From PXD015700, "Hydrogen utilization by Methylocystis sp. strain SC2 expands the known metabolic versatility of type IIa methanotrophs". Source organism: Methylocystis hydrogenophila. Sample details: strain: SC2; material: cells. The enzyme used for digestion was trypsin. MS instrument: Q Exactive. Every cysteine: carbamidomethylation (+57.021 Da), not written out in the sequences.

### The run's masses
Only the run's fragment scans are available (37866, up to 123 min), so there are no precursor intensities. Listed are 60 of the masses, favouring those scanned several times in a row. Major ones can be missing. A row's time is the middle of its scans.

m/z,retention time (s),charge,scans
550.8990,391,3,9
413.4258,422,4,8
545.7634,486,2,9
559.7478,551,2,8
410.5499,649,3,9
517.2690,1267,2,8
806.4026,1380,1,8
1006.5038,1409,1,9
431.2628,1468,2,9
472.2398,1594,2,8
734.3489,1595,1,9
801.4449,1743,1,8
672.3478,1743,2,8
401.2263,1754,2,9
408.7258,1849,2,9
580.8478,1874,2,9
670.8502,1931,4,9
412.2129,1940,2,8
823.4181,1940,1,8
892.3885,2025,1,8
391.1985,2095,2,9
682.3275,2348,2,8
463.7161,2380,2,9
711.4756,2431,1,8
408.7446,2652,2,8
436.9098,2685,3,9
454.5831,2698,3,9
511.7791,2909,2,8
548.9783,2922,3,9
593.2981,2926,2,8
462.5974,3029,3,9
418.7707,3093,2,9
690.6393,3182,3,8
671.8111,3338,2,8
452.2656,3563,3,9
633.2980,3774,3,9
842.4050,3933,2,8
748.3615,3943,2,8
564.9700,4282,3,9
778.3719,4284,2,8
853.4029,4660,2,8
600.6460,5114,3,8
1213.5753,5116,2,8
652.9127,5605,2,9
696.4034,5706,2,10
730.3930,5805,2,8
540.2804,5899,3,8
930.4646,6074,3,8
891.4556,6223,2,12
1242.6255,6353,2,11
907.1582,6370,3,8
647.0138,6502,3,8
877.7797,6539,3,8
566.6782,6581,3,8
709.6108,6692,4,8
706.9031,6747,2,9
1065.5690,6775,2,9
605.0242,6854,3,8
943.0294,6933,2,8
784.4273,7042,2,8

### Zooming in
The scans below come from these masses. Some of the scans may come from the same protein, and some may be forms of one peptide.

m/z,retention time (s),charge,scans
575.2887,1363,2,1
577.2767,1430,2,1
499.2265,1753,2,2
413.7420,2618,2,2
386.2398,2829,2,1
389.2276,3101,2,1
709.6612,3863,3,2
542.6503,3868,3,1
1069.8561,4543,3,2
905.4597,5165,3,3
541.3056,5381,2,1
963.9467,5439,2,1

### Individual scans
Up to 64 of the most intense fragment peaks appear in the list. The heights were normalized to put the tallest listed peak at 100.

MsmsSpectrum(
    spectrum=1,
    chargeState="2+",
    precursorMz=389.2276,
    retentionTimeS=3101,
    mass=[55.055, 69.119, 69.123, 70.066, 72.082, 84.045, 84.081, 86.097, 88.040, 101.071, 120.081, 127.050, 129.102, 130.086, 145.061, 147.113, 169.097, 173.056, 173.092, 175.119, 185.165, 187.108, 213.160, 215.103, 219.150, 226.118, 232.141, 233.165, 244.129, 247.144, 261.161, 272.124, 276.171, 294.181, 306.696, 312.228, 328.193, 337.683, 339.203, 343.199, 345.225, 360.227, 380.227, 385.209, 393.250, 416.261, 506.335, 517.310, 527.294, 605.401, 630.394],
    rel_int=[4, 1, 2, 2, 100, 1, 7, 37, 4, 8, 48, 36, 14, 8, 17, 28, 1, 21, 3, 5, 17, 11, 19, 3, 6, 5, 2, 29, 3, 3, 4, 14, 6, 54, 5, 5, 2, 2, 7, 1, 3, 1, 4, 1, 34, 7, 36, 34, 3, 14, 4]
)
Peptide matches:
1. GDVIVFK (prob. 99%)
Protein: Signal peptidase I (lepB, A0A3G8MBE4, Methylocystis rosea)
Assigned peaks: 72.082 = V immonium, 84.081 = K-NH3 immonium, 86.097 = L/I immonium, 88.040 = D immonium, 120.081 = F immonium, 129.102 = y1-H2O, 130.086 = y1-NH3, 145.061 = a2, 147.113 = y1, 173.056 = b2, 185.165 = internal-VI-CO, 187.108 = internal-DV-CO, 213.160 = internal-VI, 215.103 = internal-DV, 219.150 = internal-VF-CO, 244.129 = a3, 247.144 = internal-VF, 272.124 = b3, 276.171 = y2-H2O, 294.181 = y2, 312.228 = internal-VIV, 360.227 = internal-IVF, 380.227 = precursor-H2O^2, 385.209 = b4, 393.250 = y3, 506.335 = y4, 605.401 = y5

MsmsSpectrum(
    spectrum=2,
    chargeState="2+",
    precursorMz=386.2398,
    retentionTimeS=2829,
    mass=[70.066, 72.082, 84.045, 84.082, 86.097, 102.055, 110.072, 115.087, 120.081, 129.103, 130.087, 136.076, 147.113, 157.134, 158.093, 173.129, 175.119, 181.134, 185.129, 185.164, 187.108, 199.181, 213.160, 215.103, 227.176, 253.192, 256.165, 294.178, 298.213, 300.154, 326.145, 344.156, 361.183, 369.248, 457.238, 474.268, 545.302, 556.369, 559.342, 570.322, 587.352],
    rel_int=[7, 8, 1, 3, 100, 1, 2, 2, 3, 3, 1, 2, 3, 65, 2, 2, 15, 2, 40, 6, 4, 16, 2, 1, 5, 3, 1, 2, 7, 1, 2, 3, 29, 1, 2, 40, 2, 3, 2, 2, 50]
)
Peptide matches:
1. ALLLGER (prob. 40%)
2. AILLGER (prob. 40%)
3. other (prob. 20%)
These differ only by I and L, which have the same mass.
Protein: MFS transporter (LMG27198_27970, A0A9W6GVU0, Methylocystis echinoides)
Assigned peaks for the leading candidate: 84.045 = E-H2O immonium, 86.097 = L/I immonium, 102.055 = E immonium, 157.134 = a2, 158.093 = y1-NH3, 175.119 = y1, 185.129 = b2, 199.181 = internal-LL-CO, 227.176 = internal-LL, 294.178 = y5^2, 298.213 = b3, 300.154 = internal-LGE, 344.156 = y3-NH3, 361.183 = y3, 457.238 = y4-NH3, 474.268 = y4, 570.322 = y5-NH3, 587.352 = y5

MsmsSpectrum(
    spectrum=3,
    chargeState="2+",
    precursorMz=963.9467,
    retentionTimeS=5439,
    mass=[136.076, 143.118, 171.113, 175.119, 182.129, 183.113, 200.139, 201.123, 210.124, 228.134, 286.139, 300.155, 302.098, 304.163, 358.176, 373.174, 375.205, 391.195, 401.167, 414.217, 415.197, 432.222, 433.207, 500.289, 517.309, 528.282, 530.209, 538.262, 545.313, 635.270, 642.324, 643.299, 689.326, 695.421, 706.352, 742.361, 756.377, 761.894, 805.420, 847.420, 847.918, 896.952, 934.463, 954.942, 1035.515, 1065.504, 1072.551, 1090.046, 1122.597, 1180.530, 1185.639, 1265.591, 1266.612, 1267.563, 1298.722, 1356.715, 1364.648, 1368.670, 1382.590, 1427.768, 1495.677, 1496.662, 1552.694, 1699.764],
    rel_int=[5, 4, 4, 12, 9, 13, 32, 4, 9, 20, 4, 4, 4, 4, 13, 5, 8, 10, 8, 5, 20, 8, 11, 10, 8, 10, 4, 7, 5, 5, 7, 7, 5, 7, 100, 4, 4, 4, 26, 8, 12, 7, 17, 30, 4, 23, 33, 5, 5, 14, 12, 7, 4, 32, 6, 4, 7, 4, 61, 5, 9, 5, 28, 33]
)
Peptide matches:
1. QVFGIDSDMEVPAFSER (prob. 99%)
Protein: Cobaltochelatase subunit CobS (cobS, A0A3G8M6G6, Methylocystis rosea)
Assigned peaks: 143.118 = internal-GI-CO, 171.113 = internal-GI, 175.119 = y1, 200.139 = a2, 210.124 = b2-H2O, 228.134 = b2, 286.139 = internal-GID, 304.163 = y2, 358.176 = b3-NH3, 373.174 = internal-GIDS, 375.205 = b3, 391.195 = y3, 414.217 = b4-H2O, 415.197 = b4-NH3, 432.222 = b4, 433.207 = internal-FGID, 528.282 = b5-NH3, 538.262 = y4, 545.313 = b5, 642.324 = b6-H2O, 689.326 = y6-NH3, 706.352 = y6, 805.420 = y7, 934.463 = y8, 954.942 = precursor-H2O^2, 1065.504 = y9, 1180.530 = y10, 1267.563 = y11, 1382.590 = y12, 1495.677 = y13, 1552.694 = y14, 1699.764 = y15

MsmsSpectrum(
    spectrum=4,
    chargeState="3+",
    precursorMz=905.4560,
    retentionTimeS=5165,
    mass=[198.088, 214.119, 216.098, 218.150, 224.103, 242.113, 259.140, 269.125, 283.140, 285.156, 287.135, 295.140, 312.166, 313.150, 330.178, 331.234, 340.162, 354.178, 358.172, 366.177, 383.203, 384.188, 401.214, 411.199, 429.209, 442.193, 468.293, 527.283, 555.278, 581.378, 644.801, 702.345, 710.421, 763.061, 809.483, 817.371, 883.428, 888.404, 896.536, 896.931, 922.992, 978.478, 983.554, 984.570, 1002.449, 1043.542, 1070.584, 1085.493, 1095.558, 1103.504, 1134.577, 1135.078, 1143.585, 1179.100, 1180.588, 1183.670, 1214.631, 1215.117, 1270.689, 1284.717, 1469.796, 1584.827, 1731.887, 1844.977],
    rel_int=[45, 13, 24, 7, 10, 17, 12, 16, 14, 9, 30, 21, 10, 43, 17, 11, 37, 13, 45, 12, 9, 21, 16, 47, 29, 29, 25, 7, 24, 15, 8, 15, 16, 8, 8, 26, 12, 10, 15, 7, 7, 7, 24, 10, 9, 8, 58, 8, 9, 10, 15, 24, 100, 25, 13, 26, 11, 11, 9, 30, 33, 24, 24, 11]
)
Peptide matches: no reliable match

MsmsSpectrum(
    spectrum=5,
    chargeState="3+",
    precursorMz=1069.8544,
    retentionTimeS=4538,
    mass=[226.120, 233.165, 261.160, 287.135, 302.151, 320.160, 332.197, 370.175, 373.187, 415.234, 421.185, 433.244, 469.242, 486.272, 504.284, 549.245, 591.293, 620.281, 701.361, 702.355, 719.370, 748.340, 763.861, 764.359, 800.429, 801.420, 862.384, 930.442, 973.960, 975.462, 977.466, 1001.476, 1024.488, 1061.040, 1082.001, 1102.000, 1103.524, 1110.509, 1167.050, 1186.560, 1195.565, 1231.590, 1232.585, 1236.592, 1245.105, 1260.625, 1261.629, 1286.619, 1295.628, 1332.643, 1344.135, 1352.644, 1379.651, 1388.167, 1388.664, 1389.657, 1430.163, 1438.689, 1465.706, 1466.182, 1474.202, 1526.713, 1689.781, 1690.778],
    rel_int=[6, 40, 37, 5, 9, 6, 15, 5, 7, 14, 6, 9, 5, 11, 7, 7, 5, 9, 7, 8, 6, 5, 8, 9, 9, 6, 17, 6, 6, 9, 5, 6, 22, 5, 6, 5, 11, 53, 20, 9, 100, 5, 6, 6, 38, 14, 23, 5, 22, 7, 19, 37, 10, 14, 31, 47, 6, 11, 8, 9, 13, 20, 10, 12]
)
Peptide matches:
1. LFATANTVGLGDTSGLYHGTQQINQAQMDR (prob. 99%)
Protein: Cobaltochelatase subunit CobS (cobS, A0A3G8M6G6, Methylocystis rosea)
Assigned peaks: 233.165 = a2, 261.160 = b2, 287.135 = internal-TAN, 302.151 = internal-FAT-H2O, 320.160 = internal-FAT, 332.197 = b3, 415.234 = b4-H2O, 421.185 = y3, 433.244 = b4, 486.272 = b5-H2O, 504.284 = b5, 549.245 = y4, 620.281 = y5, 701.361 = b7-H2O, 702.355 = b7-NH3, 719.370 = b7, 748.340 = y6, 763.861 = y13^2, 764.359 = y13^2 isotope, 800.429 = b8-H2O, 801.420 = b8-NH3, 862.384 = y7, 930.442 = y16^2, 973.960 = y17^2, 975.462 = y8, 1024.488 = y18^2, 1082.001 = y19^2, 1102.000 = y20-NH3^2, 1103.524 = y9, 1110.509 = y20^2, 1167.050 = y21^2, 1186.560 = y22-H2O^2, 1195.565 = y22^2, 1231.590 = y10, 1232.585 = y10 isotope, 1236.592 = y23-NH3^2, 1245.105 = y23^2, 1261.629 = b13, 1286.619 = y24-H2O^2, 1295.628 = y24^2, 1332.643 = y11, 1344.135 = y25-NH3^2, 1352.644 = y25^2, 1379.651 = y26-NH3^2, 1388.167 = y26^2, 1388.664 = b15-NH3, 1389.657 = y12, 1430.163 = y27-NH3^2, 1438.689 = y27^2, 1465.706 = y28-NH3^2, 1474.202 = y28^2, 1526.713 = y13, 1689.781 = y14, 1690.778 = y14 isotope

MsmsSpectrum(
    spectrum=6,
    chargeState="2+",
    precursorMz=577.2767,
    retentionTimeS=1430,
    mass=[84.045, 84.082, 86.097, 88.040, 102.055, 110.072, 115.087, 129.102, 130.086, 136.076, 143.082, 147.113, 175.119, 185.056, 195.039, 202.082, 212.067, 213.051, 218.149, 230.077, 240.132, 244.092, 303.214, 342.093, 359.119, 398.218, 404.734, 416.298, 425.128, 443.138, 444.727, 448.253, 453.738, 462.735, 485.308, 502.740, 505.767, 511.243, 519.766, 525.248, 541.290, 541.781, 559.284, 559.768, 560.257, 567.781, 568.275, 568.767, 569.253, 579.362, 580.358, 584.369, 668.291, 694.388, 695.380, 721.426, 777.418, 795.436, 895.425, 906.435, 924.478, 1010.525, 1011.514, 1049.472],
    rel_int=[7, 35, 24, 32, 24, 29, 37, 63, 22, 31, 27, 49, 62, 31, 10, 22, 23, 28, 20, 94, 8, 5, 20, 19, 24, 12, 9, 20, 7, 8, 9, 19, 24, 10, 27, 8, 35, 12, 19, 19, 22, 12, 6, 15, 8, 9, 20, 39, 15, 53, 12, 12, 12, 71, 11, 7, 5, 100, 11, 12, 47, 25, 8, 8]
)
Peptide matches:
1. DNETDYIKR (prob. 99%)
Protein: Signal peptidase I (lepB, A0A3G8MBE4, Methylocystis rosea)
Assigned peaks: 84.045 = E-H2O immonium, 84.082 = K-NH3 immonium, 86.097 = L/I immonium, 88.040 = a1, 102.055 = E immonium, 136.076 = Y immonium, 175.119 = y1, 202.082 = a2, 212.067 = b2-H2O, 213.051 = b2-NH3, 230.077 = b2, 244.092 = internal-NE, 303.214 = y2, 342.093 = b3-NH3, 359.119 = b3, 398.218 = y6^2, 416.298 = y3, 443.138 = b4-NH3, 453.738 = y7-H2O^2, 519.766 = y8^2, 568.275 = precursor-H2O^2, 568.767 = precursor-NH3^2, 579.362 = y4, 694.388 = y5, 777.418 = y6-H2O, 795.436 = y6, 924.478 = y7

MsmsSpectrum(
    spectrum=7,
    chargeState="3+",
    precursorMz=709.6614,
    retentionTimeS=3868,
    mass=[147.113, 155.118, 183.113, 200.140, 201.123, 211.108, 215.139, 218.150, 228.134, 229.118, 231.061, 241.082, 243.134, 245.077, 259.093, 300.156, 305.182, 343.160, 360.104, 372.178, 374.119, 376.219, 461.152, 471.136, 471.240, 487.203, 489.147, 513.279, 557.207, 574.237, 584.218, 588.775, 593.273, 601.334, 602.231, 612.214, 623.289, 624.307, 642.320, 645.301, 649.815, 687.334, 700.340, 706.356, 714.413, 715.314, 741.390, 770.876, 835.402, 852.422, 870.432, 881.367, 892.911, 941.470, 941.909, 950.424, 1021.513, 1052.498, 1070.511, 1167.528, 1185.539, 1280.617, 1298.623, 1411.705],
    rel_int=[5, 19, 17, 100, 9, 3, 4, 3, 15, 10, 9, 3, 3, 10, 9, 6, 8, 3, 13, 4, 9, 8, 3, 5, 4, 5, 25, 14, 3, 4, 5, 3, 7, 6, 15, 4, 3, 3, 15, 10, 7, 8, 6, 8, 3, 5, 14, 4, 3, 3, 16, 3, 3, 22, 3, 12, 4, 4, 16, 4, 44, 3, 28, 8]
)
Peptide matches: unidentified

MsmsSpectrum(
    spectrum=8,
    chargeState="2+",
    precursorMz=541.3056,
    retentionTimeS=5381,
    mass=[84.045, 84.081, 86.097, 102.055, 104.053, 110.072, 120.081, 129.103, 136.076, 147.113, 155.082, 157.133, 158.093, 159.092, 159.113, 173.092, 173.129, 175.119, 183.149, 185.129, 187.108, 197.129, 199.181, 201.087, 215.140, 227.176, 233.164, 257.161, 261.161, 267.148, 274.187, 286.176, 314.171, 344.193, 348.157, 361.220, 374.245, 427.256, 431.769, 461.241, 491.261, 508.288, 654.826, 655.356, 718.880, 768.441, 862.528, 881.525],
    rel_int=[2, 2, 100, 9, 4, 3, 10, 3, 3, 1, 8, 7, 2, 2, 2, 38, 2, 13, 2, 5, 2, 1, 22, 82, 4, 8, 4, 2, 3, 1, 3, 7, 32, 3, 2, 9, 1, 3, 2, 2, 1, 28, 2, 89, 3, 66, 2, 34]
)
Peptide matches:
1. AEIIFFSVR (prob. 99%)
Protein: Signal peptidase I (lepB, A0A3G8MBE4, Methylocystis rosea)
Assigned peaks: 84.045 = E-H2O immonium, 86.097 = L/I immonium, 102.055 = E immonium, 120.081 = F immonium, 158.093 = y1-NH3, 159.113 = internal-SV-CO, 173.092 = a2, 175.119 = y1, 187.108 = internal-SV, 199.181 = internal-II-CO, 201.087 = b2, 227.176 = internal-II, 233.164 = internal-IF-CO, 257.161 = y2-NH3, 261.161 = internal-IF, 274.187 = y2, 286.176 = a3, 314.171 = b3, 344.193 = y3-NH3, 361.220 = y3, 374.245 = internal-IIF, 427.256 = b4, 491.261 = y4-NH3, 508.288 = y4, 655.356 = y5, 768.441 = y6, 881.525 = y7

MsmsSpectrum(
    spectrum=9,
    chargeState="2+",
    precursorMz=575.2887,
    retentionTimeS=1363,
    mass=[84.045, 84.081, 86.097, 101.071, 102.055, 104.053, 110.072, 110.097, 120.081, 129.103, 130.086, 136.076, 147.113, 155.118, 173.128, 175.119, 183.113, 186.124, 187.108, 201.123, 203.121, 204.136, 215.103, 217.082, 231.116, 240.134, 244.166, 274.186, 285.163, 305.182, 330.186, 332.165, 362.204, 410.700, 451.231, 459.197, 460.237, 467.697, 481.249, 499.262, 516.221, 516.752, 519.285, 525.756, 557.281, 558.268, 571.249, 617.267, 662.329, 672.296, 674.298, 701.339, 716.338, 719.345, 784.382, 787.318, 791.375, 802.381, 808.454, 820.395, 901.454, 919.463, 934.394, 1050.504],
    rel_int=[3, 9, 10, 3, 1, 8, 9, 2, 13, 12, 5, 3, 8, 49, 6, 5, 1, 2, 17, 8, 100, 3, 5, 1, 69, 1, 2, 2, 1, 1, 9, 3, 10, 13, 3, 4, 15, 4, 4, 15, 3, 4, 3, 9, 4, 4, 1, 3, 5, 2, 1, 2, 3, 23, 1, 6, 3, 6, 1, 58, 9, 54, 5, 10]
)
Peptide matches:
1. VMVTGYHGTGK (prob. 99%)
Protein: Cobaltochelatase subunit CobS (cobS, A0A3G8M6G6, Methylocystis rosea)
Assigned peaks: 84.081 = K-NH3 immonium, 104.053 = M immonium, 110.072 = H immonium, 129.103 = y1-H2O, 130.086 = y1-NH3, 136.076 = Y immonium, 147.113 = y1, 173.128 = internal-VT-CO, 183.113 = internal-VT-H2O, 186.124 = y2-H2O, 187.108 = y2-NH3, 201.123 = internal-VT, 203.121 = a2, 204.136 = y2, 231.116 = b2, 305.182 = y3, 330.186 = b3, 332.165 = internal-MVT, 362.204 = y4, 410.700 = y8^2, 451.231 = y9-H2O^2, 459.197 = internal-TGYH, 460.237 = y9^2, 481.249 = y5-H2O, 499.262 = y5, 516.752 = y10-H2O^2, 525.756 = y10^2, 662.329 = y6, 701.339 = y7-H2O, 719.345 = y7, 802.381 = y8-H2O, 820.395 = y8, 901.454 = y9-H2O, 919.463 = y9, 1050.504 = y10

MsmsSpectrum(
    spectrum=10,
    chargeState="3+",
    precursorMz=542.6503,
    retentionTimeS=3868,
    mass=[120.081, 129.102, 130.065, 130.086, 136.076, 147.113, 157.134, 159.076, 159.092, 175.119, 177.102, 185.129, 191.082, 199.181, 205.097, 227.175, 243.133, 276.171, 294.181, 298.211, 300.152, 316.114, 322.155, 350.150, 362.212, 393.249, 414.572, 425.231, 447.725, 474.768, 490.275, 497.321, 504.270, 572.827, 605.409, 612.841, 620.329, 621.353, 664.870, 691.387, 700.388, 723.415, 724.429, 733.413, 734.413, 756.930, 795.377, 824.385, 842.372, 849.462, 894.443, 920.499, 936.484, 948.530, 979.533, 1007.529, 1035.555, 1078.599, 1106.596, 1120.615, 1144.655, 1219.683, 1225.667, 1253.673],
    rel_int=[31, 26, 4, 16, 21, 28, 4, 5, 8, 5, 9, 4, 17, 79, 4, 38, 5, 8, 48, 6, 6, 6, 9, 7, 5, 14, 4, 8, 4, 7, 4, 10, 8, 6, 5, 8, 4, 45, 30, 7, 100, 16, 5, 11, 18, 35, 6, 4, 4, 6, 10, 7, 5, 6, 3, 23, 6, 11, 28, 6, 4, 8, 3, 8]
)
Compared with scan 1, the neutral mass is about 848.49 Da heavier. Shared peaks include that scan's y1, y2 and y3. Shifted by that mass: that scan's b3 to 1120.615 (b11 here).
Peptide matches:
1. ILASPPNRGDVIVFK (prob. 99%)
Protein: Signal peptidase I (lepB, A0A3G8MBE4, Methylocystis rosea)
Assigned peaks: 120.081 = F immonium, 129.102 = y1-H2O, 130.086 = y1-NH3, 147.113 = y1, 157.134 = internal-LA-CO, 159.076 = internal-AS, 185.129 = internal-LA, 199.181 = a2, 227.175 = b2, 276.171 = y2-H2O, 294.181 = y2, 298.211 = b3, 393.249 = y3, 572.827 = y10^2, 612.841 = y11-NH3^2, 621.353 = y11^2, 664.870 = y12^2, 691.387 = y13-H2O^2, 700.388 = y13^2, 756.930 = y14^2, 1120.615 = b11, 1144.655 = y10

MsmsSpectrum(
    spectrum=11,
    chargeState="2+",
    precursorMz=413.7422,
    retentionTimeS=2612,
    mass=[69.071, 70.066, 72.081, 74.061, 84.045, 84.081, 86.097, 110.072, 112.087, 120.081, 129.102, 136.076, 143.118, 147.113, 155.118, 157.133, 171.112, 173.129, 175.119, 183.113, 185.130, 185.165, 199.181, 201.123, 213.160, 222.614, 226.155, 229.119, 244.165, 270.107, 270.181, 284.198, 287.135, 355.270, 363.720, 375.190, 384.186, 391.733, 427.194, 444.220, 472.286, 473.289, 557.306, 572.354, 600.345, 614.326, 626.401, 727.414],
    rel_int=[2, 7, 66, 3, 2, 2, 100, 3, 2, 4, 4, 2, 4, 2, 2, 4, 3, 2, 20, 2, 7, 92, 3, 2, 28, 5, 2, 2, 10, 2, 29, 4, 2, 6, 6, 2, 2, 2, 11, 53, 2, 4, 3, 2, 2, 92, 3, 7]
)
Peptide matches:
1. VIGLPGDR (prob. 98%)
Protein: Signal peptidase I (lepB, A0A3G8MBE4, Methylocystis rosea)
Assigned peaks: 70.066 = P immonium, 72.081 = V immonium, 86.097 = L/I immonium, 112.087 = R-NH3 immonium, 143.118 = internal-IG-CO, 171.112 = internal-IG, 175.119 = y1, 185.165 = a2, 213.160 = b2, 222.614 = y4^2, 270.107 = internal-PGD, 270.181 = b3, 284.198 = internal-IGL, 427.194 = y4-NH3, 444.220 = y4, 557.306 = y5, 614.326 = y6, 727.414 = y7

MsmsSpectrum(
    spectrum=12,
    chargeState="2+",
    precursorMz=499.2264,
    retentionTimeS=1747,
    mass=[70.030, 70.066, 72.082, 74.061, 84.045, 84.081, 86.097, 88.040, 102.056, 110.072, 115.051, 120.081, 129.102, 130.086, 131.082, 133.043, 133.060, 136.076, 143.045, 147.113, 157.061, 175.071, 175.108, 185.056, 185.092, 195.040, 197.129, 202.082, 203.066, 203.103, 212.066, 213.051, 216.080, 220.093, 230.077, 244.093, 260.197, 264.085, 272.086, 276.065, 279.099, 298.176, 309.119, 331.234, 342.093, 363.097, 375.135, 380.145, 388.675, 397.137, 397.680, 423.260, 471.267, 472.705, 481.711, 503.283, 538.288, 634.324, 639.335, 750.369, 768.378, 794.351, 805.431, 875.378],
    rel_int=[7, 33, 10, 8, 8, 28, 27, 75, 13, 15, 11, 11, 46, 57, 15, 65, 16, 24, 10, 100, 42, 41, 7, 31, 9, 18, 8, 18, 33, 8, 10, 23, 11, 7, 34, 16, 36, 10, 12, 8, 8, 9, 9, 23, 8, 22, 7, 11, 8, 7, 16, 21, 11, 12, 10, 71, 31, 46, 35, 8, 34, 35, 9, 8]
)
Compared with scan 6, the neutral mass is about 156.10 Da lighter. The peaks in common include that scan's b2. Shifted by that mass: scan 6's y2 to 147.113 (y1 here), y3 to 260.197 (y2 here), y4 to 423.260 (y3 here), y5 to 538.288 (y4 here), y6 to 639.335 (y5 here).
Peptide matches:
1. DNETDYIK (prob. 99%)
Protein: Signal peptidase I (lepB, A0A3G8MBE4, Methylocystis rosea)
Assigned peaks: 74.061 = T immonium, 84.045 = E-H2O immonium, 84.081 = K-NH3 immonium, 86.097 = L/I immonium, 88.040 = a1, 102.056 = E immonium, 129.102 = y1-H2O, 130.086 = y1-NH3, 136.076 = Y immonium, 147.113 = y1, 202.082 = a2, 212.066 = b2-H2O, 213.051 = b2-NH3, 230.077 = b2, 260.197 = y2, 342.093 = b3-NH3, 380.145 = internal-TDY, 423.260 = y3, 538.288 = y4, 639.335 = y5, 750.369 = y6-H2O, 768.378 = y6

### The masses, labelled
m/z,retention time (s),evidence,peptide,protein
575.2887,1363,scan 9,VMVTGYHGTGK,cobS
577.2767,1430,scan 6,DNETDYIKR,lepB
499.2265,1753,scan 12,DNETDYIK,lepB
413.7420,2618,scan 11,VIGLPGDR,lepB
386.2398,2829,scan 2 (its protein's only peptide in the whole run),ALLLGER (I or L uncertain),MFS transporter (A0A9W6GVU0) (rests on one peptide)
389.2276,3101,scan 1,GDVIVFK,lepB
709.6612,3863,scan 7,no label,-
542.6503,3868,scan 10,ILASPPNRGDVIVFK,lepB
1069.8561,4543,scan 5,LFATANTVGLGDTSGLYHGTQQINQAQMDR,cobS
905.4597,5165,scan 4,no label,-
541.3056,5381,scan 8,AEIIFFSVR,lepB
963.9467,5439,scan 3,QVFGIDSDMEVPAFSER,cobS

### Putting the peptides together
- Scans 1, 6, 8, 10, 11 and 12: 6 peptides of Signal peptidase I (lepB, A0A3G8MBE4, Methylocystis rosea). These scans cover residues 77-91, 95-111 and 223-231 of its 256 residues.
- Scans 3, 5 and 9: 3 peptides of Cobaltochelatase subunit CobS (cobS, A0A3G8M6G6, Methylocystis rosea). These scans cover residues 23-39, 70-80 and 184-213 of its 332 residues.